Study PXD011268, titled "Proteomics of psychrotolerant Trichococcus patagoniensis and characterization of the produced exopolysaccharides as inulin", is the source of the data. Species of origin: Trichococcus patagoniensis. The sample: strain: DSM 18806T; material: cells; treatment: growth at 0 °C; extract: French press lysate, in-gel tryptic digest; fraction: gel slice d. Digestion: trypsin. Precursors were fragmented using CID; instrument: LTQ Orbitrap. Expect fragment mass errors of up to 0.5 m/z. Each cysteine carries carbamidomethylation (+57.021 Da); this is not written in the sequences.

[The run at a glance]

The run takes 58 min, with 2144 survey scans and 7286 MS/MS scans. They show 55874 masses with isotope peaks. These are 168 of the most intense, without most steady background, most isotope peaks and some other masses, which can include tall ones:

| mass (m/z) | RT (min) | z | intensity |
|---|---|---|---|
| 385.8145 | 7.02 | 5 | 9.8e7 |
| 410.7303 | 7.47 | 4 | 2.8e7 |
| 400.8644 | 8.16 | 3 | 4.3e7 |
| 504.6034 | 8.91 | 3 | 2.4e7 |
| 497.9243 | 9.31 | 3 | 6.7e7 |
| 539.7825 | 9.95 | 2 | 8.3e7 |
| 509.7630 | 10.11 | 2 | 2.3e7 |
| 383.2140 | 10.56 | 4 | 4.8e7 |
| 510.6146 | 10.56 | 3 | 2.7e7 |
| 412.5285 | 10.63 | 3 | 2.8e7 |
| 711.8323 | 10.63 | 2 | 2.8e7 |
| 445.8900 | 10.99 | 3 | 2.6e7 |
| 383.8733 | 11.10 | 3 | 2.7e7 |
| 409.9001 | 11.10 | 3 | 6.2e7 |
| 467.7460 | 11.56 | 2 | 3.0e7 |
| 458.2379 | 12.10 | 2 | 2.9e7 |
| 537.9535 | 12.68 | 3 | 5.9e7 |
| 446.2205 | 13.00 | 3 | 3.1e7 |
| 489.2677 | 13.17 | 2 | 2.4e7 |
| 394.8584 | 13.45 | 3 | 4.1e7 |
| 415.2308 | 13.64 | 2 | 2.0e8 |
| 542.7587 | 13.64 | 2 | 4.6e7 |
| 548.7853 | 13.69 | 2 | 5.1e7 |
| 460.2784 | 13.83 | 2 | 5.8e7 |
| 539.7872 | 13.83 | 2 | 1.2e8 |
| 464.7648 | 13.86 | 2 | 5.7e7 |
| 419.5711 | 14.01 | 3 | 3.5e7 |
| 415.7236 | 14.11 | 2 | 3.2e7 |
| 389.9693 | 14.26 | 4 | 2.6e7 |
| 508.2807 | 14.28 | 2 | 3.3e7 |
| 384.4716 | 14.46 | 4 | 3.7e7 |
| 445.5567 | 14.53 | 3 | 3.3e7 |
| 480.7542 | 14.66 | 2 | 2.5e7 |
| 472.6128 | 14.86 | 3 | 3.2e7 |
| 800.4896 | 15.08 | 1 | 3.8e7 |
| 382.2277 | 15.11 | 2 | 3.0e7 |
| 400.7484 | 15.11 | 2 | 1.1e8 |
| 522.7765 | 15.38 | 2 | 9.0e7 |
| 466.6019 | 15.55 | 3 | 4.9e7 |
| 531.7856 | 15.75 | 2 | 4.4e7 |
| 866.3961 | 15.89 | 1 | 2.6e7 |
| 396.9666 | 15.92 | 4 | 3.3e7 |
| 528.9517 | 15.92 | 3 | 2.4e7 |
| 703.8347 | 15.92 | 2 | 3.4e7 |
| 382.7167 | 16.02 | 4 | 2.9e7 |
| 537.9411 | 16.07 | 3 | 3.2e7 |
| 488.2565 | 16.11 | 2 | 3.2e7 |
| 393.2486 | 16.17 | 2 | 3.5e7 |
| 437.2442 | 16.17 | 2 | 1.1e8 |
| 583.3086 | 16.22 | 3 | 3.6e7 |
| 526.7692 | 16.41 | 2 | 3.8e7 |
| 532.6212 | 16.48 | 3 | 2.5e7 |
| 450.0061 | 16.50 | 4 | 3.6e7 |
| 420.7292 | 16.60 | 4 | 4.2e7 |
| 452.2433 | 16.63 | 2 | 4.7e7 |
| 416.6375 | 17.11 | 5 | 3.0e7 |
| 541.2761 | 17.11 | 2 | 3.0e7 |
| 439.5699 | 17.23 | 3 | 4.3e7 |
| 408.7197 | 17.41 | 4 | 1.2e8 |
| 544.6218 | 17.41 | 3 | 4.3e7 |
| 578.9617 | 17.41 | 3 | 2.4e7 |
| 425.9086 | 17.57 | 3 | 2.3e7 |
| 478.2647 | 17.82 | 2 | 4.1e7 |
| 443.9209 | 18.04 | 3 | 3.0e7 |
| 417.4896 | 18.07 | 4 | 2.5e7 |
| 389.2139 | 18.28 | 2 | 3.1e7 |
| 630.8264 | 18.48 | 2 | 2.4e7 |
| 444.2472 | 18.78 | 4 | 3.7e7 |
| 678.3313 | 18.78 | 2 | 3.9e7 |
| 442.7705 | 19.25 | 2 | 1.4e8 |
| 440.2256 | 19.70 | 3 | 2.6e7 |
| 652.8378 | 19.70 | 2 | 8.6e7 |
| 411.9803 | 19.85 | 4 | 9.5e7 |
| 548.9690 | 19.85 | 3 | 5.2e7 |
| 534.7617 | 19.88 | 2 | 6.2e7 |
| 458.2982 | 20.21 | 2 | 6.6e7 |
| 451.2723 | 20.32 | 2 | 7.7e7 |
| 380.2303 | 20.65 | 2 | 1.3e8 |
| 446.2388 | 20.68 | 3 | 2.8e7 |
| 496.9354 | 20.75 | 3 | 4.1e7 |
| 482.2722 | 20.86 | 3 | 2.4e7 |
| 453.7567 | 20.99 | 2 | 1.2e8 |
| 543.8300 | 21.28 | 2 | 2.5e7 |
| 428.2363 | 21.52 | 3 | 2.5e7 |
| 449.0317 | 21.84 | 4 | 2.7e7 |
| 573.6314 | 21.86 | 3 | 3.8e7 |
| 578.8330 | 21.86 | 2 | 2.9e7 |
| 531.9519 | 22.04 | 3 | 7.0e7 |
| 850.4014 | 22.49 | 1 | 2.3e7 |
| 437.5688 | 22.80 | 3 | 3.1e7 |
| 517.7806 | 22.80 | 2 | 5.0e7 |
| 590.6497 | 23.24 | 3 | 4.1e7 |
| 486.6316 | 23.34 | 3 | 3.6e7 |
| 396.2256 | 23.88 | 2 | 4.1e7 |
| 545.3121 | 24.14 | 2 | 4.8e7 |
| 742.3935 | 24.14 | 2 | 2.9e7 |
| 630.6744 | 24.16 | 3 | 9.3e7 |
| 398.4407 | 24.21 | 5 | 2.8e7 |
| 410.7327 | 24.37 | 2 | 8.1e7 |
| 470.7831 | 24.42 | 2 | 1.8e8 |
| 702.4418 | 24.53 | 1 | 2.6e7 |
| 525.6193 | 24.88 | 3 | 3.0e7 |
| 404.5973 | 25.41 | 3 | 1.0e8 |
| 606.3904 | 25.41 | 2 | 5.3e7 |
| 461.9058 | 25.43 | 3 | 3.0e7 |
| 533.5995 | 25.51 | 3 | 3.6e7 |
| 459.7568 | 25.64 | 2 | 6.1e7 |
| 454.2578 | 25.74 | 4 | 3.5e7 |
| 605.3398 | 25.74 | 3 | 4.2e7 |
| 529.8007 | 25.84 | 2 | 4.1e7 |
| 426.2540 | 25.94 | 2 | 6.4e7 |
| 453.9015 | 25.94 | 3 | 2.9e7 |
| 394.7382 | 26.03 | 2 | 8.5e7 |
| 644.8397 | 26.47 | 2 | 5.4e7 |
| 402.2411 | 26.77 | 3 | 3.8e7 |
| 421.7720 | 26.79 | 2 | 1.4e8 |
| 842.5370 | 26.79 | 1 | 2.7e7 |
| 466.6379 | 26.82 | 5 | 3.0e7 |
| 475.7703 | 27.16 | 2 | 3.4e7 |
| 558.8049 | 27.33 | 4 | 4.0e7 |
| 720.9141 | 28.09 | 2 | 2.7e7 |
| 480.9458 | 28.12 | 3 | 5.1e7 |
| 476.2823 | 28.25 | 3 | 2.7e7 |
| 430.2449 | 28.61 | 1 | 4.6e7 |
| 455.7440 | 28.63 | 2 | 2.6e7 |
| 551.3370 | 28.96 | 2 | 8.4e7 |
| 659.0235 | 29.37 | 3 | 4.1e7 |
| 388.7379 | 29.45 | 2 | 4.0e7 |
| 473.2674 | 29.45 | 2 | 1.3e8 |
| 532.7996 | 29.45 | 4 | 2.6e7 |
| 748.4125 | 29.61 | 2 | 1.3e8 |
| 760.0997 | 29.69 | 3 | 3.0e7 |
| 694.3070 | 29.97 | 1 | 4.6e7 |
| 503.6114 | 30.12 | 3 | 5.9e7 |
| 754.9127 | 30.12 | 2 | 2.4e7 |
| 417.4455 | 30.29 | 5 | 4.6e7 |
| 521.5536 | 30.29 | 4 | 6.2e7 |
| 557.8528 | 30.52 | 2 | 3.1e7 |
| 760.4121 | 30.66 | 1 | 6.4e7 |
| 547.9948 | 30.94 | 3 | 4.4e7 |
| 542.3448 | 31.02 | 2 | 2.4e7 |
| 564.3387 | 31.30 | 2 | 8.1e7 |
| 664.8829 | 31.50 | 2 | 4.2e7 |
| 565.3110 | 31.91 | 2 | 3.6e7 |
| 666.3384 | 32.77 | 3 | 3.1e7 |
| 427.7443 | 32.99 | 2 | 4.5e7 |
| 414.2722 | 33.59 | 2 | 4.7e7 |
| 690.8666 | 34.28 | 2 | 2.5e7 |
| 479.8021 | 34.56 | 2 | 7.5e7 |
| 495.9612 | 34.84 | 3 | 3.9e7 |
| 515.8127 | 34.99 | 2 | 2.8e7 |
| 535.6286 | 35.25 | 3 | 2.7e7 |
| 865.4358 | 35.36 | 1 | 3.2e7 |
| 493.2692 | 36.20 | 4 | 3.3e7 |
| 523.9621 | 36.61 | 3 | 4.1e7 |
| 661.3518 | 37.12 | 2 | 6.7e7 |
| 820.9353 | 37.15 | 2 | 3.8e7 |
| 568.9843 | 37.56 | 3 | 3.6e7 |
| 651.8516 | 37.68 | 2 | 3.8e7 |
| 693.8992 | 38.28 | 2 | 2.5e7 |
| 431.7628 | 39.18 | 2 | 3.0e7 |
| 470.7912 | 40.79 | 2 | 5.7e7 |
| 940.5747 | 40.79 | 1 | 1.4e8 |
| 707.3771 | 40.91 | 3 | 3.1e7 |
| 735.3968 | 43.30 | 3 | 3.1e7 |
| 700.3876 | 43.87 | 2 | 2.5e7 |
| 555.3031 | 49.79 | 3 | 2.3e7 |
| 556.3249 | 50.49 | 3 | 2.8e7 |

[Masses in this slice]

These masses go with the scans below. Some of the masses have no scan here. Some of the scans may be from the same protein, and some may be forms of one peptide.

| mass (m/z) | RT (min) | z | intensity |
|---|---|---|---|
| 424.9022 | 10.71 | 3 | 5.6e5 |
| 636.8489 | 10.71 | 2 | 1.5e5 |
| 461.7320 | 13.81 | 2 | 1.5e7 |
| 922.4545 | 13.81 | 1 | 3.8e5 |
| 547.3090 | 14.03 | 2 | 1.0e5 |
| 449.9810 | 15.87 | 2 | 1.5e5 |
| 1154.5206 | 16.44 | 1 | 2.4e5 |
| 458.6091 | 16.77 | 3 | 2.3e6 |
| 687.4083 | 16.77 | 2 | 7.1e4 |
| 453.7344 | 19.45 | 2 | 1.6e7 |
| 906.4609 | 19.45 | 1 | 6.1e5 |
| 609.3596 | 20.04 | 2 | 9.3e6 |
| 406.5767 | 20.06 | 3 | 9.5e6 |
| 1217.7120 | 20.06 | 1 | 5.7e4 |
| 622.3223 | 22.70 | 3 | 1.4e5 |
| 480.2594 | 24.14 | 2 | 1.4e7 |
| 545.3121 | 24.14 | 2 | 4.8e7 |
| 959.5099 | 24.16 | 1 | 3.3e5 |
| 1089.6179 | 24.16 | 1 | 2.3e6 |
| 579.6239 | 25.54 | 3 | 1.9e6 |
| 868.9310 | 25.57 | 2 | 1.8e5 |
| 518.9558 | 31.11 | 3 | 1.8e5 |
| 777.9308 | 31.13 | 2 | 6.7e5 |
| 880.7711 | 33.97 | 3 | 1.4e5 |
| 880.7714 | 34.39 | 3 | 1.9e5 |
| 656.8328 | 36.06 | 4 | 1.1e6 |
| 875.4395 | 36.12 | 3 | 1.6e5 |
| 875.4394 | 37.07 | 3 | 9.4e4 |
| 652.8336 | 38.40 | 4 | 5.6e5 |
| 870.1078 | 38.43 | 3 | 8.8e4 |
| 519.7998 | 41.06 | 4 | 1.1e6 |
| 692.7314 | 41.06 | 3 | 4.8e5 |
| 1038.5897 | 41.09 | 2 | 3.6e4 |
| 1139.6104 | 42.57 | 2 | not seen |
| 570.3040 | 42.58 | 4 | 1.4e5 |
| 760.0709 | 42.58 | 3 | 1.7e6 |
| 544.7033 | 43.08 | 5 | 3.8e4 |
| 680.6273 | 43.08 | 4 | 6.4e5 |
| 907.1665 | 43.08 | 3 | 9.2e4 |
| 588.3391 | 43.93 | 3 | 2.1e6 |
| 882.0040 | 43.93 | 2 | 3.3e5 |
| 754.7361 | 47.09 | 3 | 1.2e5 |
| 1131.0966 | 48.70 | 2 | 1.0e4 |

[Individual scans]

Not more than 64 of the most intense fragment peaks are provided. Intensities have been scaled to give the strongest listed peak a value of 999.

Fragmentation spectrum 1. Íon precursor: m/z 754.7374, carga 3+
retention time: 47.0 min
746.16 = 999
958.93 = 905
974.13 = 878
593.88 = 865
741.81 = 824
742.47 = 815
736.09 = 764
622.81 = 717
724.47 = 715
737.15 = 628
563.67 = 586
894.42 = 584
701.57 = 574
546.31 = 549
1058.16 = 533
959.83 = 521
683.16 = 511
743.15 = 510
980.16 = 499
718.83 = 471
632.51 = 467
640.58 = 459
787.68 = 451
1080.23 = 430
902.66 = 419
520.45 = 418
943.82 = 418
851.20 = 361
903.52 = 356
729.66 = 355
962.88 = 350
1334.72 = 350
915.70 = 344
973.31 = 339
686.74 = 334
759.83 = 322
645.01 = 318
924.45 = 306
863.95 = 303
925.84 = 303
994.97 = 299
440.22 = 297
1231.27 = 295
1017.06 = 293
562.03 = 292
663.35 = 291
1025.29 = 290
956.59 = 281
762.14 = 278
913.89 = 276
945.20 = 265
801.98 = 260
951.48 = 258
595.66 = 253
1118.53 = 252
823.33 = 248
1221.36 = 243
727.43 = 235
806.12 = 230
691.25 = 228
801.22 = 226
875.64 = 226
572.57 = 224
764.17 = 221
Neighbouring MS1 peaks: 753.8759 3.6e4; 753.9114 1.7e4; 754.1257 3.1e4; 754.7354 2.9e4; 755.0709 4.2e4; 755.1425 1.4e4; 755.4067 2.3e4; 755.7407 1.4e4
Likeliest peptide: QSIESLFGVDVKNVNIMNVR
Confidence: high
Marked peaks:
- b4-H2O, 440.22
- y10++, 593.88
- y5, 632.51
- y13++, 729.66
- b18++, 994.97

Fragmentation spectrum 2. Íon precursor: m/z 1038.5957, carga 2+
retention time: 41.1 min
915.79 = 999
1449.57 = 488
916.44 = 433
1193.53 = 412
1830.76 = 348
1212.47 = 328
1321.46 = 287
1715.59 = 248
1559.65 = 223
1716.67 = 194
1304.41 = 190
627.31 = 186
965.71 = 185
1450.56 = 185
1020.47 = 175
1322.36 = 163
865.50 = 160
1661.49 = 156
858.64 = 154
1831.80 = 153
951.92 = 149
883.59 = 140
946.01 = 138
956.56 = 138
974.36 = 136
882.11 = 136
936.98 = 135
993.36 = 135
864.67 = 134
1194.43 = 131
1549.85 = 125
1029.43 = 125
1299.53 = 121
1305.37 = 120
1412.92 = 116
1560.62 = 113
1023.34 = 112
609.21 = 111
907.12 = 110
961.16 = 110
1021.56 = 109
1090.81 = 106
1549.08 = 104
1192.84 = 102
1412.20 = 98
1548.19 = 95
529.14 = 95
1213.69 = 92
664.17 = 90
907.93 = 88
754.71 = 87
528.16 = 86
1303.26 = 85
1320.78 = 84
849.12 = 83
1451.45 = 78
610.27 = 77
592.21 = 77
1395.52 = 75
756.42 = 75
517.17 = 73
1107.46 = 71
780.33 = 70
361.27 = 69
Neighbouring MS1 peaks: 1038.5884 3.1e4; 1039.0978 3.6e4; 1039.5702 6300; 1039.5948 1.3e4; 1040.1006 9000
Likeliest peptide: ANKTLVKQSIESLFGVDVK
Confidence: very high
Marked peaks:
- y3, 361.27
- y5, 517.17
- b5, 528.16
- b6-H2O, 609.21
- b6, 627.31
- y6, 664.17
- b14++, 780.33
- b8-H2O, 865.50
- y16++, 882.11
- b17++, 915.79
- y17++, 946.01
- y9, 993.36
- precursor-H2O++, 1029.43
- y11, 1193.53
- b11, 1212.47
- b12, 1299.53
- y12-NH3, 1304.41
- y12-NH3 isotope, 1305.37
- y12, 1321.46
- y12 isotope, 1322.36
- b13-NH3, 1395.52
- y13, 1449.57
- y13 isotope, 1450.56
- b14, 1559.65
- b14 isotope, 1560.62
- b16, 1715.59
- b16 isotope, 1716.67
- b17, 1830.76
- b17 isotope, 1831.80

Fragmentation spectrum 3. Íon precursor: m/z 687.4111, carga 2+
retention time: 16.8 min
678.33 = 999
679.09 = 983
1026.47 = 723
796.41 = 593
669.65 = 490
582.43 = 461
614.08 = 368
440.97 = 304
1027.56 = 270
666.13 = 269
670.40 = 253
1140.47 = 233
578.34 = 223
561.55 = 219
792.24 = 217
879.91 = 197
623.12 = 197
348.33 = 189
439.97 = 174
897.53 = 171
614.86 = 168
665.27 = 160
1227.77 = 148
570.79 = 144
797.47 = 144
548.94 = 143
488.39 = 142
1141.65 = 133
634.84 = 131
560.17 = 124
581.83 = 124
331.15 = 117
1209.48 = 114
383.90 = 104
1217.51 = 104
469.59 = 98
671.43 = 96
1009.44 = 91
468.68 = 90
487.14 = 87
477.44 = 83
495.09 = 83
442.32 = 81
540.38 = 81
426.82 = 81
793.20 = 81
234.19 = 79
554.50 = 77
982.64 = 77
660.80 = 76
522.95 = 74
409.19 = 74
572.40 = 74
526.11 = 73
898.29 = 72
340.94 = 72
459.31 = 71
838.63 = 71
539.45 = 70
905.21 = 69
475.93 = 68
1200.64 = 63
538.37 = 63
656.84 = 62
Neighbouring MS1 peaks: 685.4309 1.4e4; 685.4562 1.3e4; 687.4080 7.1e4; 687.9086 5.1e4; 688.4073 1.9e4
Likeliest peptide: RKAIITLTENSK
Confidence: very high
Marked peaks:
- y2, 234.19
- y3-NH3, 331.15
- y3, 348.33
- y4-H2O, 459.31
- a5, 554.50
- y5-H2O, 560.17
- b10++, 570.79
- y5, 578.34
- b5, 582.43
- b6-H2O, 665.27
- precursor-H2O++, 678.33
- y7, 792.24
- y7 isotope, 793.20
- b7, 796.41
- b7 isotope, 797.47
- b8, 897.53
- b9-NH3, 1009.44
- b9, 1026.47
- b9 isotope, 1027.56
- b10, 1140.47
- b10 isotope, 1141.65
- y11-NH3, 1200.64
- y11, 1217.51
- b11, 1227.77

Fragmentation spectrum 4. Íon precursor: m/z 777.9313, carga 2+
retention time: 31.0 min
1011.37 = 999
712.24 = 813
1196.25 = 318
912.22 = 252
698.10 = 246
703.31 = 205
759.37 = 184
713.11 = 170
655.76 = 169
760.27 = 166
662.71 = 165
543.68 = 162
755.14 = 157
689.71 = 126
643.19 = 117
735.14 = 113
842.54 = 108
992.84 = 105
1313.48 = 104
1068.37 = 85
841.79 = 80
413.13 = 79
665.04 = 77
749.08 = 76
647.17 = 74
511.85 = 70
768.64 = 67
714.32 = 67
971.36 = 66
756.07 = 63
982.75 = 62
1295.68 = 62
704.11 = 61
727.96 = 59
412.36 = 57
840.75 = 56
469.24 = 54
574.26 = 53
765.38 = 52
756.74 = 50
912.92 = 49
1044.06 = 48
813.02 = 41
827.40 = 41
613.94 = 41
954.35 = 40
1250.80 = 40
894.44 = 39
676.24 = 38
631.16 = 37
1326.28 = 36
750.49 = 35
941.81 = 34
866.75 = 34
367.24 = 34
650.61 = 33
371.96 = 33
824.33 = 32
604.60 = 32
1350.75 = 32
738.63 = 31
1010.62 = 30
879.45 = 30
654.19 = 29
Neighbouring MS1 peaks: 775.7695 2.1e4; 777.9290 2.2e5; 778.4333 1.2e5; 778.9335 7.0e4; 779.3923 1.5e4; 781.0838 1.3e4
Likeliest peptide: IQENVEKAVGQNIL
Confidence: very high
Marked peaks:
- y6, 643.19
- b12++, 655.76
- b13-H2O++, 703.31
- b13++ or y13-H2O++, 712.24
- b6, 713.11
- b8-H2O, 894.44
- b8, 912.22
- y9-NH3, 954.35
- y9, 971.36
- b9, 1011.37
- b10, 1068.37
- b11, 1196.25
- y12, 1313.48

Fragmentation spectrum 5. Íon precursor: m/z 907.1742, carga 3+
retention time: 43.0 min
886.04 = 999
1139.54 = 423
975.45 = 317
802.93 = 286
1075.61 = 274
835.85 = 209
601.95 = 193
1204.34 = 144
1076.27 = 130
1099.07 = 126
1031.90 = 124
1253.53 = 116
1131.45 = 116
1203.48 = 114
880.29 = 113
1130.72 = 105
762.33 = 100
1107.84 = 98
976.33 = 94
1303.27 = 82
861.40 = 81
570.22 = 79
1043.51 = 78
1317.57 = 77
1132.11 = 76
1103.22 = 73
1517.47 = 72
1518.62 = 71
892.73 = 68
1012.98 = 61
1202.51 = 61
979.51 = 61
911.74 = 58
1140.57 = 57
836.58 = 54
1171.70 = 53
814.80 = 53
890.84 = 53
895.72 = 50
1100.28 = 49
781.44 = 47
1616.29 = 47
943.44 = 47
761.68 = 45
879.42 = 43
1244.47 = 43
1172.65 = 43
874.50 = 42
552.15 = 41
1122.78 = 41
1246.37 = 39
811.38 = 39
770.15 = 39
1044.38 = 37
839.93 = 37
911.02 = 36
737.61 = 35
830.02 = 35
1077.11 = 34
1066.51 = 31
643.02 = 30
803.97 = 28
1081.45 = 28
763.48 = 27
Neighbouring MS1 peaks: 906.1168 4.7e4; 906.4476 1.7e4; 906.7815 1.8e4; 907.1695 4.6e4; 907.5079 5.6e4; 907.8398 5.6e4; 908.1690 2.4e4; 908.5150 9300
Likeliest peptide: TLVKQSIESLFGVDVKNVNIM(ox)NVR
Confidence: very high
Marked peaks:
- b5, 570.22
- y6, 762.33
- y6 isotope, 763.48
- y21+++, 802.93
- y22+++, 835.85
- y7, 861.40
- y16++, 911.02
- y8, 975.45
- y8 isotope, 976.33
- b18++, 979.51
- y18++, 1031.90
- y19-H2O++, 1066.51
- y19++, 1075.61
- b10-H2O, 1081.45
- y20-H2O++, 1130.72
- y20++, 1139.54
- y10, 1202.51
- y21++, 1203.48
- y22++, 1253.53
- y11, 1317.57

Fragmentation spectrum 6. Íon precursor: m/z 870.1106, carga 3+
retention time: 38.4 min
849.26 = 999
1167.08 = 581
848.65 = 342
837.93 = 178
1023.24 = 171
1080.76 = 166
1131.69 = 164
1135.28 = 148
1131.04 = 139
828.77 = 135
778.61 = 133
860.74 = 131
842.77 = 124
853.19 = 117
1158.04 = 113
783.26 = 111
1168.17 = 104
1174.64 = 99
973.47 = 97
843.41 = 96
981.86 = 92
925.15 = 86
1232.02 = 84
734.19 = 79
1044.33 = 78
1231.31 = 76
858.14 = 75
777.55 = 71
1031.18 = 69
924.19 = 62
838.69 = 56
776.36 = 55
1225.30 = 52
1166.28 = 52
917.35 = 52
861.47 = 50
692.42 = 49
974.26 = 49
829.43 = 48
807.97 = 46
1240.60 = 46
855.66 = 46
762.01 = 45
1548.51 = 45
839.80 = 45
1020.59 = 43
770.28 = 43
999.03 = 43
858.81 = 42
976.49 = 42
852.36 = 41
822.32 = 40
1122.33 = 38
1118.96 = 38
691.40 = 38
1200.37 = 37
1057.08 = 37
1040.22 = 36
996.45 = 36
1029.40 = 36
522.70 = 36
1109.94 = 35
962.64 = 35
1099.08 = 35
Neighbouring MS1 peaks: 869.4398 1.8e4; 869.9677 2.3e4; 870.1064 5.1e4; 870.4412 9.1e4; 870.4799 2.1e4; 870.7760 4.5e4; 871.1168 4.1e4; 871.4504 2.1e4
Likeliest peptide: M(ox)EATDVIKRPIITEASMLAMDEK
Confidence: very high
Marked peaks:
- b12++, 692.42
- b7, 776.36
- b15++, 842.77
- y15++, 853.19
- y17++, 973.47
- y18++, 1023.24
- b19++, 1044.33
- y19++, 1080.76
- y20++, 1131.04
- b21++ or y21++, 1167.08
- y22++, 1231.31
- b22++, 1232.02

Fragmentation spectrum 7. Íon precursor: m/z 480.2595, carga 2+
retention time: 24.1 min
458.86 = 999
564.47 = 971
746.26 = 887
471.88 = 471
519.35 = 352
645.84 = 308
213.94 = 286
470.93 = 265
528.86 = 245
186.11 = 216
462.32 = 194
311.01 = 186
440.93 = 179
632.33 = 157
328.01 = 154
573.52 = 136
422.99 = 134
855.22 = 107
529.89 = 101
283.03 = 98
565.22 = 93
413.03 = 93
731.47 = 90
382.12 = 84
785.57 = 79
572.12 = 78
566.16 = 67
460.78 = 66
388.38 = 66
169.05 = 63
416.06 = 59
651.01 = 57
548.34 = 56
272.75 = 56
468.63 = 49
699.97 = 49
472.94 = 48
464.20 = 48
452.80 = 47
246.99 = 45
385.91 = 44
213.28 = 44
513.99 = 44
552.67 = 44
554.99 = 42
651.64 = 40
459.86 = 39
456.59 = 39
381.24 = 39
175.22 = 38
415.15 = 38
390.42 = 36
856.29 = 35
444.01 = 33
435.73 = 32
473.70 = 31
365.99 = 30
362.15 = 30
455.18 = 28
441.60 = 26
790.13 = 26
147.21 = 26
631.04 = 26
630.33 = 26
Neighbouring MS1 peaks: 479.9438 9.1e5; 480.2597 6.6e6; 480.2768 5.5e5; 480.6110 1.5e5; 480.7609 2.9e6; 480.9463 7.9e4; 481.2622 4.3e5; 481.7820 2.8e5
Likeliest peptide: NVNIMNVR
Confidence: very high
Marked peaks:
- a2, 186.11
- b2, 213.94
- b3-NH3, 311.01
- b3, 328.01
- b4-H2O or y7++, 422.99
- b4, 440.93
- precursor-H2O++, 470.93
- y4, 519.35
- b5, 572.12
- y5, 632.33
- y6, 746.26

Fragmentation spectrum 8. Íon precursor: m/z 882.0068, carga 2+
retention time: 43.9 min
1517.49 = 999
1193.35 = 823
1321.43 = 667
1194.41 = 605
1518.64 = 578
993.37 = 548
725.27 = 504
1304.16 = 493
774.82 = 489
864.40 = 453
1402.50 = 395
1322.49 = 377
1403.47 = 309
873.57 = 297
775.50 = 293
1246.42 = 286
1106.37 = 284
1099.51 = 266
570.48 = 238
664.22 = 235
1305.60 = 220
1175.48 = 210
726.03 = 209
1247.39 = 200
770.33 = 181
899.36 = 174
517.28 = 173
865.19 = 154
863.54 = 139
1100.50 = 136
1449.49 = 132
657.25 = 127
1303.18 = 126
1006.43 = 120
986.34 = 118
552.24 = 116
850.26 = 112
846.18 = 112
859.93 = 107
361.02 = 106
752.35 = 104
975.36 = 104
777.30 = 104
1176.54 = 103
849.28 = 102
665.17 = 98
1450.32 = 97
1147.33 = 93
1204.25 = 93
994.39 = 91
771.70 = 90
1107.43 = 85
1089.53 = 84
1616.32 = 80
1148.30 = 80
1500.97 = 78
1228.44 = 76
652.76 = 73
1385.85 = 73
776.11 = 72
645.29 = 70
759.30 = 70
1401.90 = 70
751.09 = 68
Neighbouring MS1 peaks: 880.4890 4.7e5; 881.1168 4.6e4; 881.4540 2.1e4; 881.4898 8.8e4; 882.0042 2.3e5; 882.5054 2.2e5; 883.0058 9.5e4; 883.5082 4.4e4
Relative to scan 2, this peptide measures about 313.18 Da lighter. The peaks in common include scan 2's y3, y5, y6, y9, y11, y12 and y13. Moved by the same mass: that scan's b11 to 899.36 (b8 here), b12 to 986.34 (b9 here), b14 to 1246.42 (b11 here), b16 to 1402.50 (b13 here), b17 to 1517.49 (b14 here).
Likeliest peptide: TLVKQSIESLFGVDVK
Confidence: very high
Marked peaks:
- y3, 361.02
- y5, 517.28
- b5-H2O, 552.24
- b6, 657.25
- y6, 664.22
- y6 isotope, 665.17
- y13++, 725.27
- b7-H2O, 752.35
- b7, 770.33
- y14++, 774.82
- y7, 777.30
- y8, 864.40
- b8, 899.36
- y9-H2O, 975.36
- b9, 986.34
- y9, 993.37
- y9 isotope, 994.39
- y10-NH3, 1089.53
- b10, 1099.51
- b10 isotope, 1100.50
- y10, 1106.37
- y10 isotope, 1107.43
- y11-H2O, 1175.48
- y11-H2O isotope, 1176.54
- y11, 1193.35
- y11 isotope, 1194.41
- b11-H2O, 1228.44
- b11, 1246.42
- b11 isotope, 1247.39
- y12, 1321.43
- y12 isotope, 1322.49
- b13-NH3, 1385.85
- b13, 1402.50
- b13 isotope, 1403.47
- y13, 1449.49
- y13 isotope, 1450.32
- b14, 1517.49
- b14 isotope, 1518.64

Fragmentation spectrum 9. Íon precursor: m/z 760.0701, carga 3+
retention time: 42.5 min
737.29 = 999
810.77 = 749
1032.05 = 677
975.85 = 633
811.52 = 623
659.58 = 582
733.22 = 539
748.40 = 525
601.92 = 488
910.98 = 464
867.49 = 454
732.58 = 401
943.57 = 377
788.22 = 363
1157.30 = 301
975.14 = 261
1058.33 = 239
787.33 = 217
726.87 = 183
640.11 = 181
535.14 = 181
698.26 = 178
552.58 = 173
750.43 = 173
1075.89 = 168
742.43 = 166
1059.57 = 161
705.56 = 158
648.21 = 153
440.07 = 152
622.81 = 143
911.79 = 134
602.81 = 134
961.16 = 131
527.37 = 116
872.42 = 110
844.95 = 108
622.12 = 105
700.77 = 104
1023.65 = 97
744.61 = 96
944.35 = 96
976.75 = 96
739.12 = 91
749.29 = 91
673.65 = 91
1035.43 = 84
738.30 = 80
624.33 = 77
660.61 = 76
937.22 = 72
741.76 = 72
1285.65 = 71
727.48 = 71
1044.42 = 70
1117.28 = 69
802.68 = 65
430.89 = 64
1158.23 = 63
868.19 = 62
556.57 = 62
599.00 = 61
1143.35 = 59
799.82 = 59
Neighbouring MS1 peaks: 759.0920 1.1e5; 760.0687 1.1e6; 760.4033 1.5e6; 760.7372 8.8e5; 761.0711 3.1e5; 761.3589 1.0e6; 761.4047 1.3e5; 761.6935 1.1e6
Compared with scan 1, the neutral mass is about 16.00 Da heavier. Moved by the same mass, divided by the ion's charge: scan 1's y5 to 648.21, y10++ to 601.92, y13++ to 737.29.
Likeliest peptide: QSIESLFGVDVKNVNIM(ox)NVR
Confidence: very high
Marked peaks:
- b4-H2O or y11+++, 440.07
- y4, 535.14
- y10++, 601.92
- y5, 648.21
- y11++, 659.58
- y13++, 737.29
- b7-H2O, 787.33
- y14++, 810.77
- y15++, 867.49
- b16++, 872.42
- y16++, 910.98
- y17++, 975.85
- y18++, 1032.05
- b10-H2O, 1058.33
- y19++, 1075.89
- b12-H2O, 1285.65

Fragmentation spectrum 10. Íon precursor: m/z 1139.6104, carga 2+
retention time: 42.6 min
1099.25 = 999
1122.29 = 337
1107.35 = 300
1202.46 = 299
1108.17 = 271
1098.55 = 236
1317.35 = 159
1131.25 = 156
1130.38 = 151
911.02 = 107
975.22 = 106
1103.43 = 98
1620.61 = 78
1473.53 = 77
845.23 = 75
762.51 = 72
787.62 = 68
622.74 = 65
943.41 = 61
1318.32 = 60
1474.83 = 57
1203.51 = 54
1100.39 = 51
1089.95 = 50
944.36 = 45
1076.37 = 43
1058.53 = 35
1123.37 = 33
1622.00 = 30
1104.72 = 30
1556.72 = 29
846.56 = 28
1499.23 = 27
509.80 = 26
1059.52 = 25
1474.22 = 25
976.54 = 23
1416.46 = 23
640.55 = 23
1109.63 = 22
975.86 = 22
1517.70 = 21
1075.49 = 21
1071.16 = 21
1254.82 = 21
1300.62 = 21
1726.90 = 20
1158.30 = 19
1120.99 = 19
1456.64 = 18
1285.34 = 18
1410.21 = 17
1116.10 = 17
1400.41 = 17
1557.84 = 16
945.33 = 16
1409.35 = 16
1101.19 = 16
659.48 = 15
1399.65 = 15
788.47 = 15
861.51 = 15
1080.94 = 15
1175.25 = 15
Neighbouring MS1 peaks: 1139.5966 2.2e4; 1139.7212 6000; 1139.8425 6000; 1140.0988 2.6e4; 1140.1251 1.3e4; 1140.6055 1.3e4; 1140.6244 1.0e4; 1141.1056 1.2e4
Against scan 5, this peptide measures about 441.29 Da lighter. Shared peaks include scan 5's y8, y10, y11, y16++ and y19++.
Likeliest peptide: QSIESLFGVDVKNVNIM(ox)NVR
Confidence: very high
Marked peaks:
- b8-NH3, 845.23
- y16++, 911.02
- b9-H2O, 943.41
- y8, 975.22
- y19++, 1075.49
- b10, 1076.37
- y9, 1103.43
- precursor-H2O++, 1130.38
- precursor-NH3++, 1131.25
- y10, 1202.46
- y10 isotope, 1203.51
- y11, 1317.35
- y11 isotope, 1318.32
- y12, 1416.46
- y13, 1473.53
- y14, 1620.61

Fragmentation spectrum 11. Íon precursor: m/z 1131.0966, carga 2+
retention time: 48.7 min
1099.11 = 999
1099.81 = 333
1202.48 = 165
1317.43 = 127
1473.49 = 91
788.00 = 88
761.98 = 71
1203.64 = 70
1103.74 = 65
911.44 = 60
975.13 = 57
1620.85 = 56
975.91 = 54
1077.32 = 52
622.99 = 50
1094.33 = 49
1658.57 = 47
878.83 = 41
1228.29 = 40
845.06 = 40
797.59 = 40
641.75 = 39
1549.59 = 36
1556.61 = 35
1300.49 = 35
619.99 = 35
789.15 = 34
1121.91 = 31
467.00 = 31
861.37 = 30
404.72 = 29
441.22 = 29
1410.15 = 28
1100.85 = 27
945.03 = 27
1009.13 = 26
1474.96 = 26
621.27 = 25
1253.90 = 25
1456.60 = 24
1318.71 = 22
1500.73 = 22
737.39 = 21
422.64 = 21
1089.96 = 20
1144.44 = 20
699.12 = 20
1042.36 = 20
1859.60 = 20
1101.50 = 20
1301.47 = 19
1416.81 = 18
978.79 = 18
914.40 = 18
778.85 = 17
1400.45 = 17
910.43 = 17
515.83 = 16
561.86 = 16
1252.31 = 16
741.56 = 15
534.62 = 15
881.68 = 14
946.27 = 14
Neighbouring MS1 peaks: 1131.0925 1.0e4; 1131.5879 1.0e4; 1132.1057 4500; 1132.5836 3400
Compared with scan 10, this peptide measures about 17.03 Da lighter. Shared peaks include that scan's y10, y11 and y13.
Likeliest peptide: (pyro)-QSIESLFGVDVKNVNIM(ox)NVR
Confidence: very high
Marked peaks:
- b6-H2O, 622.99
- y13++, 737.39
- y6, 761.98
- b7, 788.00
- b7 isotope, 789.15
- b8, 845.06
- y7, 861.37
- precursor-H2O++, 1121.91
- y10, 1202.48
- y10 isotope, 1203.64
- y11-NH3, 1300.49
- y11-NH3 isotope, 1301.47
- y11, 1317.43
- b13, 1400.45
- y13-NH3, 1456.60
- y13, 1473.49

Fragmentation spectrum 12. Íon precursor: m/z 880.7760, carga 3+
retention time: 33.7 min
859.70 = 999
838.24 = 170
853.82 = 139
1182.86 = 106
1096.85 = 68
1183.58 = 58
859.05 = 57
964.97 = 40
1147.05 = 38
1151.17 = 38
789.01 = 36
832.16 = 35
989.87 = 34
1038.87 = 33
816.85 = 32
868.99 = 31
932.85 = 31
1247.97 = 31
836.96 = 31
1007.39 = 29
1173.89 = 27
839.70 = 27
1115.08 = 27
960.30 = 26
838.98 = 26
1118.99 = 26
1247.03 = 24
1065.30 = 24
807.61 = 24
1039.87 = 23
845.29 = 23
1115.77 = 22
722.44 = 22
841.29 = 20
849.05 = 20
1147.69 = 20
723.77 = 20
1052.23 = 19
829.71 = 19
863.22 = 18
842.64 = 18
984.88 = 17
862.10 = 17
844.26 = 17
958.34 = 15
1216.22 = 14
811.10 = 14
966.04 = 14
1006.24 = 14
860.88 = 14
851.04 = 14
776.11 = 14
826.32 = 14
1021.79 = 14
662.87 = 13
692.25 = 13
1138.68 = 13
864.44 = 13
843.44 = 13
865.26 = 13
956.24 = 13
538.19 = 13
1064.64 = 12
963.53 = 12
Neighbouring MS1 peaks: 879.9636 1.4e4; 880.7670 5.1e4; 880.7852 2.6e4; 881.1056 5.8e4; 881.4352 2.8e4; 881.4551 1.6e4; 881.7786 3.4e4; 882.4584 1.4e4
Likeliest peptide: M(ox)EATDVIKRPIITEASMLAM(diox)DEK
Confidence: low
Other contenders: M(ox)EATDVIKRPIITEASM(diox)LAMDEK, very low
Marked peaks, assuming the first:
- b14++, 807.61
- y15-H2O++, 859.70
- y15++, 868.99
- y19++, 1096.85
- y20++, 1147.05
- y21++, 1182.86

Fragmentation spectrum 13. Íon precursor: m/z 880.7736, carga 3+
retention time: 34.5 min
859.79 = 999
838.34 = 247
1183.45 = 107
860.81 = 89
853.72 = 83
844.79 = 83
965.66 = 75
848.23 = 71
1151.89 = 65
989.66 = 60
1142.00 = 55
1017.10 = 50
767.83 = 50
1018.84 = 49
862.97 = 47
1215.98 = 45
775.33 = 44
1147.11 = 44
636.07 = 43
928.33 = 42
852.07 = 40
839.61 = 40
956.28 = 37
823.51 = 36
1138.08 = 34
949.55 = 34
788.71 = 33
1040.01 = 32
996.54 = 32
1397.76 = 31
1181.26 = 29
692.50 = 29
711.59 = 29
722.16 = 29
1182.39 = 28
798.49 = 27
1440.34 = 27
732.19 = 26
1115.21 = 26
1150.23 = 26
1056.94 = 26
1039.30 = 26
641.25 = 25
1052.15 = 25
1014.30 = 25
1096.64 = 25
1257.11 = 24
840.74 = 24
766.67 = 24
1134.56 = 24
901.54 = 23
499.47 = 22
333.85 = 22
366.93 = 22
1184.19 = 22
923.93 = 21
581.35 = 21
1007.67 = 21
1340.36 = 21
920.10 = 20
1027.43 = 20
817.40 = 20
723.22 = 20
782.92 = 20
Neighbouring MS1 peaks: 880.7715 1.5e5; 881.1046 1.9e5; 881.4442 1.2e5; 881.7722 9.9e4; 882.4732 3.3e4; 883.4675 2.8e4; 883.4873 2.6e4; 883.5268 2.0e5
Likeliest peptide: M(ox)EATDVIKRPIITEASM(diox)LAMDEK
Confidence: very low
Other contenders: M(ox)EATDVIKRPIITEASMLAM(diox)DEK, very low
Marked peaks, assuming the first:
- b11++, 636.07
- b12++, 692.50
- y15-H2O++, 859.79
- y8, 956.28
- y17++, 989.66
- y9, 1027.43
- y18++, 1039.30
- y19++, 1096.64
- y20++, 1147.11
- b21++, 1183.45

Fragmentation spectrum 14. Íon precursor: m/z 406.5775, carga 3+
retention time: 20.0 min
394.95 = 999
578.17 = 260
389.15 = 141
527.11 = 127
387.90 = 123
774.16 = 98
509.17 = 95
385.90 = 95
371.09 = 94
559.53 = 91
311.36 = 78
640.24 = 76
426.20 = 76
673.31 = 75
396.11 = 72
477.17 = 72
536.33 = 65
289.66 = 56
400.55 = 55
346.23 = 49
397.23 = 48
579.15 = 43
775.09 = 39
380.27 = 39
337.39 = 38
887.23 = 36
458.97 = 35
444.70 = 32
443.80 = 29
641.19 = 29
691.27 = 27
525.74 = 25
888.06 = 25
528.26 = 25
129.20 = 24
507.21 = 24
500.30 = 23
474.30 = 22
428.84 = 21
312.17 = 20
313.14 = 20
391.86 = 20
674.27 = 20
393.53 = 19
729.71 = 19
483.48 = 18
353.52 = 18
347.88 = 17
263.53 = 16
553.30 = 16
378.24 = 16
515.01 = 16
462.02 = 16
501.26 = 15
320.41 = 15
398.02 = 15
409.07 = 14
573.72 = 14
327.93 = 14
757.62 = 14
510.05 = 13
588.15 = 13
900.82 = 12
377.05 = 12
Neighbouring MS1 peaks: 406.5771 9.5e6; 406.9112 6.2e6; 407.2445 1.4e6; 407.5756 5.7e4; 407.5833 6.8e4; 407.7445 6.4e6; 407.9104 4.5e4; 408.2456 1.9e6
Compared with scan 3, this peptide measures about 156.10 Da lighter. Recurring here: scan 3's y5. Shifted by that mass: that scan's b5 to 426.20 (b4 here), b7 to 640.24 (b6 here).
Likeliest peptide: KAIITLTENSK
Confidence: very high
Marked peaks:
- y5++, 289.66
- y6++, 346.23
- b7++, 371.09
- b4, 426.20
- y4, 477.17
- b10-H2O++ or b5, 527.11
- y5, 578.17
- y5 isotope, 579.15
- b6, 640.24
- b6 isotope, 641.19
- y6, 691.27

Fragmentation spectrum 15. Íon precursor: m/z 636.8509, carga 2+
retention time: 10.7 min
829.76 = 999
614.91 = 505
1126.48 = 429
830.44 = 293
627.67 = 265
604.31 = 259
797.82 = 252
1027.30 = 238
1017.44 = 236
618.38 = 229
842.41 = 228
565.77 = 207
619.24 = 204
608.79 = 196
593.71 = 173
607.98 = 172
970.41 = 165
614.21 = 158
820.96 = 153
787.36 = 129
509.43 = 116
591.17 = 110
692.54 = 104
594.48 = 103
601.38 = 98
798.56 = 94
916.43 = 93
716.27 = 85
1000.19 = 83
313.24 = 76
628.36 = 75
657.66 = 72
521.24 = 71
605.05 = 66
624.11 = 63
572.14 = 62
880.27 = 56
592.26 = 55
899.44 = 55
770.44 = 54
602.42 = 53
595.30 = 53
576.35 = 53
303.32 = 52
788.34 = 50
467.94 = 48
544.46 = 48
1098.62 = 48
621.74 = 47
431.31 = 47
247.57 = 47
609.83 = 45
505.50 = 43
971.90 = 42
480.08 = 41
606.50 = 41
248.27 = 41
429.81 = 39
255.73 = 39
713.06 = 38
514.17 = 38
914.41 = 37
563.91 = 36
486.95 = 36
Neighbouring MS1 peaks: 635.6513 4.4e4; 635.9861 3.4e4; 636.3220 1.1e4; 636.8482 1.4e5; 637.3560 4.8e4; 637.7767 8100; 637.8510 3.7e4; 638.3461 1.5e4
Likeliest peptide: AAITEAREQGVK
Confidence: very high
Marked peaks:
- y4, 431.31
- y9++, 509.43
- y10++, 565.77
- y11++, 601.38
- precursor-H2O++, 627.67
- y6, 716.27
- y7, 787.36
- y7 isotope, 788.34
- b8, 842.41
- y8-NH3, 899.44
- y8, 916.43
- b9, 970.41
- y9, 1017.44
- b10, 1027.30
- b11, 1126.48

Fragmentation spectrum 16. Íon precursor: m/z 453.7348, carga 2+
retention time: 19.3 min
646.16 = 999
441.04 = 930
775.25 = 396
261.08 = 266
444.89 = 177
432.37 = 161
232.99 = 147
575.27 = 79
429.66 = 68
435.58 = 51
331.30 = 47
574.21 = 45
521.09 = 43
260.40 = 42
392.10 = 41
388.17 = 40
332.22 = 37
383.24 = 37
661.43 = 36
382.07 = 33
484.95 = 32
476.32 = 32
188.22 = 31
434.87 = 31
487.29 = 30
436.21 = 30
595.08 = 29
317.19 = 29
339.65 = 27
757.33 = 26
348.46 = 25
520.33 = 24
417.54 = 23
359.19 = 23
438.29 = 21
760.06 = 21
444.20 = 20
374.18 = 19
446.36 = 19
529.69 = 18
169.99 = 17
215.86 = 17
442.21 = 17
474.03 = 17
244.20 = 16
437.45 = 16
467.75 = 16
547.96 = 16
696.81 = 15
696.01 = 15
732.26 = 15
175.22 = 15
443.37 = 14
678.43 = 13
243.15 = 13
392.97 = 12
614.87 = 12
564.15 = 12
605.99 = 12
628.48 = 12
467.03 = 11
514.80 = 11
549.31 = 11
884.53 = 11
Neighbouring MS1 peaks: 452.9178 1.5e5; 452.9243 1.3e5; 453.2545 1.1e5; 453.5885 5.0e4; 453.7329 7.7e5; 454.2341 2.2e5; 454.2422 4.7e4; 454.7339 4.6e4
Likeliest peptide: MEATDVIK
Confidence: very high
Marked peaks:
- a2, 232.99
- b2, 261.08
- y3, 359.19
- y7++, 388.17
- precursor-H2O++, 444.89
- y5, 575.27
- y6, 646.16
- y7-H2O, 757.33
- y7, 775.25

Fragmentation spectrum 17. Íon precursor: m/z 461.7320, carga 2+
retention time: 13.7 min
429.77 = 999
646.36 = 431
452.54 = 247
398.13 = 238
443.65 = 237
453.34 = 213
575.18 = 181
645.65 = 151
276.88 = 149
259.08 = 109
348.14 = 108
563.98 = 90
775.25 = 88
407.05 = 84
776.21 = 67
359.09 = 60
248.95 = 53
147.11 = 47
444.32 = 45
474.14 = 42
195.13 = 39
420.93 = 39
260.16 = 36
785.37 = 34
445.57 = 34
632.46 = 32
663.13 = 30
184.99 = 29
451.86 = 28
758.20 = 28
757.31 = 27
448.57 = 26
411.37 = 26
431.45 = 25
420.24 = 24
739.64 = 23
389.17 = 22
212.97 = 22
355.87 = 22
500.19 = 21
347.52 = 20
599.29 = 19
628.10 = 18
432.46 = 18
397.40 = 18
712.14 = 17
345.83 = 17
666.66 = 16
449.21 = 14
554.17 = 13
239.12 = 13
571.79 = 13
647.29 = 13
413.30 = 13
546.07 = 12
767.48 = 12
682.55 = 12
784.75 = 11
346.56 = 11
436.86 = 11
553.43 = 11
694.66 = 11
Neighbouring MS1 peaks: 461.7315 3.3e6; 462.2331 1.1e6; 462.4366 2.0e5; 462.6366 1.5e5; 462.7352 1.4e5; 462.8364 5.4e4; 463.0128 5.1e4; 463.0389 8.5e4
Compared with scan 16, the neutral mass is about 15.99 Da heavier. The peaks in common include that scan's y3, y5, y6 and y7. Shifted by that mass: scan 16's b2 to 276.88.
Likeliest peptide: M(ox)EATDVIK
Confidence: very high
Marked peaks:
- y1, 147.11
- a2, 248.95
- b2-H2O, 259.08
- b2, 276.88
- b3, 348.14
- y3, 359.09
- precursor-H2O++, 452.54
- y4, 474.14
- b5, 563.98
- y5, 575.18
- y6, 646.36
- y6 isotope, 647.29
- b6, 663.13
- y7-H2O, 757.31
- y7, 775.25

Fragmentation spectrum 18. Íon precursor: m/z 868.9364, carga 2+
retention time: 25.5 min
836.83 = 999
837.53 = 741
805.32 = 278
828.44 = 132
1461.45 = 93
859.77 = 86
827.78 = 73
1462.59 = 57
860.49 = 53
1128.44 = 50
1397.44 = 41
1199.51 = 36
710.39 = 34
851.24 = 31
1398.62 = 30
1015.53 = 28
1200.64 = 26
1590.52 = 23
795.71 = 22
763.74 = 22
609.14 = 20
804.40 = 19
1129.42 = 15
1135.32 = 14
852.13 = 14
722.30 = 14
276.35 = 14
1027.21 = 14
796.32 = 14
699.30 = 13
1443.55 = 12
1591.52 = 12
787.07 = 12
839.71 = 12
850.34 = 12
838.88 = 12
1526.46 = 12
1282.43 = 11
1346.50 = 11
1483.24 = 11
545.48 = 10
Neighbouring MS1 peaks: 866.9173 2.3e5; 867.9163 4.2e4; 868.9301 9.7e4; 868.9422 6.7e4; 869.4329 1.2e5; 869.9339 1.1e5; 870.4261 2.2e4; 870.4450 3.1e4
Likeliest peptide: RPIITEASM(ox)LAM(ox)DEK
Confidence: high
Marked peaks:
- y5, 609.14
- b6, 710.39
- y6, 722.30
- b14++, 795.71
- precursor-H2O++, 859.77
- b9, 1015.53
- b10, 1128.44
- b10 isotope, 1129.42
- b11, 1199.51
- b11 isotope, 1200.64
- b13, 1461.45
- b13 isotope, 1462.59
- b14, 1590.52
- b14 isotope, 1591.52

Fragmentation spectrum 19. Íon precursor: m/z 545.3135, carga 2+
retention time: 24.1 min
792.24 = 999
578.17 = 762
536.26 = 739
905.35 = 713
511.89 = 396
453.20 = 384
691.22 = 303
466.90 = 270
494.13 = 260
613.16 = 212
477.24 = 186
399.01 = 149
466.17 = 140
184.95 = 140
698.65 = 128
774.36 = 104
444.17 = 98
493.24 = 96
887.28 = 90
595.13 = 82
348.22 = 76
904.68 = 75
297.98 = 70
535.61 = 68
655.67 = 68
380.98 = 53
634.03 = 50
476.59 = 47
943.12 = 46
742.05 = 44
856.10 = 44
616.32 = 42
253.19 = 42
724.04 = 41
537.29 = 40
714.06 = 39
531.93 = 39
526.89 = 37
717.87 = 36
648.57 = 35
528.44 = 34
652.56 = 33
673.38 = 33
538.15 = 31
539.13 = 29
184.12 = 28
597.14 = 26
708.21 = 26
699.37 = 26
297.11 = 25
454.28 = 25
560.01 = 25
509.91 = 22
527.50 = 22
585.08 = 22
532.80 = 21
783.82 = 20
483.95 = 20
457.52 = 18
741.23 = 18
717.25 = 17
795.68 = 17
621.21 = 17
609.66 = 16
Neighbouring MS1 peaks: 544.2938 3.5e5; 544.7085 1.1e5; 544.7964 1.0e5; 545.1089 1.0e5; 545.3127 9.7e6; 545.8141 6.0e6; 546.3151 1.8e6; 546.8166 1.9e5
Compared with scan 14, the neutral mass is about 128.10 Da lighter. Recurring here: that scan's y4, y5 and y6. Shifted by that mass: that scan's b4 to 297.98 (b3 here).
Likeliest peptide: AIITLTENSK
Confidence: very high
Marked peaks:
- b2, 184.95
- b3, 297.98
- y3, 348.22
- b4-H2O, 380.98
- b4, 399.01
- y8-H2O++, 444.17
- y8++, 453.20
- y4, 477.24
- b5-H2O, 494.13
- precursor-H2O++, 536.26
- y5-H2O, 560.01
- y5, 578.17
- b6-H2O, 595.13
- b6, 613.16
- y6, 691.22
- y7-H2O, 774.36
- y7, 792.24
- y8-H2O, 887.28
- y8, 905.35

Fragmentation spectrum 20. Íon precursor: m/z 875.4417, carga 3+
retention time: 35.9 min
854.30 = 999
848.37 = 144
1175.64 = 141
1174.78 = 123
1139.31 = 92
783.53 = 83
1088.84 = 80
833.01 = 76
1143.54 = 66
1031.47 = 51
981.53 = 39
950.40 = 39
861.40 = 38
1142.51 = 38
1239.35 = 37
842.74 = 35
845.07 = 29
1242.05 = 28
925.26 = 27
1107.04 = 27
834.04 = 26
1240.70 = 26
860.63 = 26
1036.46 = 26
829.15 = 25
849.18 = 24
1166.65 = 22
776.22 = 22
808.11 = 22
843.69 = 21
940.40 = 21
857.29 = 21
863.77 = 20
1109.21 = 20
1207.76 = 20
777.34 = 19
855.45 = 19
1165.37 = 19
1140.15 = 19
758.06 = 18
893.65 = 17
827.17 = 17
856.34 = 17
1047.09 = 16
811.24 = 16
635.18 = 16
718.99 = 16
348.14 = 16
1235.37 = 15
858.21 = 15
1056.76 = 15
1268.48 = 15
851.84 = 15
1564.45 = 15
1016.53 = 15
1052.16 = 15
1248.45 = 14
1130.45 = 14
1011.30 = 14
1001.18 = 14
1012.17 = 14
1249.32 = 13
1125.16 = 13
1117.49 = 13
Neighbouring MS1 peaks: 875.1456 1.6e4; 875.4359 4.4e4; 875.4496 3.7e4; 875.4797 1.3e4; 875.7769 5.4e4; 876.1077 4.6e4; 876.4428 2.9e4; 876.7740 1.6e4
Compared with scan 6, this peptide measures about 15.99 Da heavier. Recurring here: scan 6's b7. Shifted by that mass, divided by the ion's charge: that scan's y17++ to 981.53, y19++ to 1088.84, y20++ to 1139.31, y22++ to 1239.35.
Likeliest peptide: M(ox)EATDVIKRPIITEASM(ox)LAMDEK
Confidence: high
Other contenders: M(ox)EATDVIKRPIITEASMLAM(ox)DEK, very low
Marked peaks, assuming the first:
- b7, 776.22
- y16++, 925.26
- y8, 940.40
- y17++, 981.53
- y19++, 1088.84
- y20++, 1139.31
- y21++, 1174.78
- y22++, 1239.35

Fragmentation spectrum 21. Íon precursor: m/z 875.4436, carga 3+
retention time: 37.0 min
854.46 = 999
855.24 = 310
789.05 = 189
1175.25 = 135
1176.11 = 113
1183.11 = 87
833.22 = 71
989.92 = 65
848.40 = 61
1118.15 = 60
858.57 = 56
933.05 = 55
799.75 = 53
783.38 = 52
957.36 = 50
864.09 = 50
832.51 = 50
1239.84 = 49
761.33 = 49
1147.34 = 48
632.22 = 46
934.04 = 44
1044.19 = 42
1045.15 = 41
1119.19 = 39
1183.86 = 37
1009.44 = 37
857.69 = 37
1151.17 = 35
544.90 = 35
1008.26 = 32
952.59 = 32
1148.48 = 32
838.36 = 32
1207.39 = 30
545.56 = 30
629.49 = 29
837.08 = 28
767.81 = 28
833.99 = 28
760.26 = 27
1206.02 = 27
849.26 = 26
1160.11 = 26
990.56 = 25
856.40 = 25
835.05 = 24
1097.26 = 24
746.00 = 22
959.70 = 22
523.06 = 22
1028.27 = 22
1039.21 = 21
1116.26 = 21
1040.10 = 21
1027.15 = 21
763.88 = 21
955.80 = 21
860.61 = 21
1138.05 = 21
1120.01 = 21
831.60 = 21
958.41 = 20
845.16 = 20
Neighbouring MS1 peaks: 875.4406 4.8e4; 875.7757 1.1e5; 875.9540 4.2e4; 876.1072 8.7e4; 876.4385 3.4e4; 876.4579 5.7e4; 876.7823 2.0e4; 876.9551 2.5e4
Likeliest peptide: MEATDVIKRPIITEASM(ox)LAM(ox)DEK
Confidence: very high
Marked peaks:
- b7, 760.26
- y21+++, 789.05
- b21++, 1175.25
- y21++, 1183.11

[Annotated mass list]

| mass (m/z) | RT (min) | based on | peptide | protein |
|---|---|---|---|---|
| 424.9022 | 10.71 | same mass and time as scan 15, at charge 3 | AAITEAREQGVK | Sugar-phosphatase (A0A2T5IF16) |
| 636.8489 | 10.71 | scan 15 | AAITEAREQGVK | Sugar-phosphatase (A0A2T5IF16) |
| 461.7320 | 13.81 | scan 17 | M(ox)EATDVIK | rplW |
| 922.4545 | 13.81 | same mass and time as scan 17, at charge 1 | M(ox)EATDVIK | rplW |
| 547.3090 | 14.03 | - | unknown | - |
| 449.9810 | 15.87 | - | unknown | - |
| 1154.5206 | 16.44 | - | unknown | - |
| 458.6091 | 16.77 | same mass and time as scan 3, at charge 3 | RKAIITLTENSK | rplW |
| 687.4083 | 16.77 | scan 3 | RKAIITLTENSK | rplW |
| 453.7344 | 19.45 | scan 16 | MEATDVIK | rplW |
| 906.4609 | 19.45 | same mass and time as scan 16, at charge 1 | MEATDVIK | rplW |
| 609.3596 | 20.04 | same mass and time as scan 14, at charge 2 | KAIITLTENSK | rplW |
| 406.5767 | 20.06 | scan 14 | KAIITLTENSK | rplW |
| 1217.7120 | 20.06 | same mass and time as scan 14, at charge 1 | KAIITLTENSK | rplW |
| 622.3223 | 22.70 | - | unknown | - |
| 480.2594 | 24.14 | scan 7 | NVNIMNVR | rplW |
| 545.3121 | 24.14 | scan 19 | AIITLTENSK | rplW |
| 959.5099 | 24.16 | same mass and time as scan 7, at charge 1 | NVNIMNVR | rplW |
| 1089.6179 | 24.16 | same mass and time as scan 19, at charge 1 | AIITLTENSK | rplW |
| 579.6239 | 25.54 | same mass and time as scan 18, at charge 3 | RPIITEASM(ox)LAM(ox)DEK | rplW |
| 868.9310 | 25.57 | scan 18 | RPIITEASM(ox)LAM(ox)DEK | rplW |
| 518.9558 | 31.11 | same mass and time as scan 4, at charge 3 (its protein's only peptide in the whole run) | IQENVEKAVGQNIL | V/A-type H+-transporting ATPase subunit F (A0A2T5IRG7) (rests on one peptide) |
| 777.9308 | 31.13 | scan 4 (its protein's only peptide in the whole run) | IQENVEKAVGQNIL | V/A-type H+-transporting ATPase subunit F (A0A2T5IRG7) (rests on one peptide) |
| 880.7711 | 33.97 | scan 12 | M(ox)EATDVIKRPIITEASMLAM(diox)DEK (only a guess) | rplW, if the peptide is right |
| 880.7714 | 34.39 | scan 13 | M(ox)EATDVIKRPIITEASM(diox)LAMDEK (only a guess) | rplW, if the peptide is right |
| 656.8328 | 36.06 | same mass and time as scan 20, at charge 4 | M(ox)EATDVIKRPIITEASM(ox)LAMDEK (site uncertain) | rplW |
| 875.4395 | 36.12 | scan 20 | M(ox)EATDVIKRPIITEASM(ox)LAMDEK (site uncertain) | rplW |
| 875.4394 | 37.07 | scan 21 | MEATDVIKRPIITEASM(ox)LAM(ox)DEK | rplW |
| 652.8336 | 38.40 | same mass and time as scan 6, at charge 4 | M(ox)EATDVIKRPIITEASMLAMDEK | rplW |
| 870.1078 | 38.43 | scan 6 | M(ox)EATDVIKRPIITEASMLAMDEK | rplW |
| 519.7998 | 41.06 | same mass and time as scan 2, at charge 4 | ANKTLVKQSIESLFGVDVK | rplW |
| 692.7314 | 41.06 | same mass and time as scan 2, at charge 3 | ANKTLVKQSIESLFGVDVK | rplW |
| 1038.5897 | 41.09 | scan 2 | ANKTLVKQSIESLFGVDVK | rplW |
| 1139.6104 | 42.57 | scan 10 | QSIESLFGVDVKNVNIM(ox)NVR | rplW |
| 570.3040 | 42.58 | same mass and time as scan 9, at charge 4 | QSIESLFGVDVKNVNIM(ox)NVR | rplW |
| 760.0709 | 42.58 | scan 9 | QSIESLFGVDVKNVNIM(ox)NVR | rplW |
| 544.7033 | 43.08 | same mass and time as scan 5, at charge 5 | TLVKQSIESLFGVDVKNVNIM(ox)NVR | rplW |
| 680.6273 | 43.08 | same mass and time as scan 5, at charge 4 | TLVKQSIESLFGVDVKNVNIM(ox)NVR | rplW |
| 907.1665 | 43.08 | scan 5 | TLVKQSIESLFGVDVKNVNIM(ox)NVR | rplW |
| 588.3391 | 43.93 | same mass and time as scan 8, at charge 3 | TLVKQSIESLFGVDVK | rplW |
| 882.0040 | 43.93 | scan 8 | TLVKQSIESLFGVDVK | rplW |
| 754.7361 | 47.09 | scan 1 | QSIESLFGVDVKNVNIMNVR | rplW |
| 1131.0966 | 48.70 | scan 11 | (pyro)-QSIESLFGVDVKNVNIM(ox)NVR | rplW |

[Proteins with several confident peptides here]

- Scans 1, 2, 3, 5, 6, 7, 8, 9, 10, 11, 14, 16, 17, 18, 19, 20 and 21: 11 peptides of Large ribosomal subunit protein uL23 (rplW, A0A2T5IPA0). These scans cover residues 1-23, 33-59 and 76-87 of its 94 residues. Scans 12 and 13 may belong here too.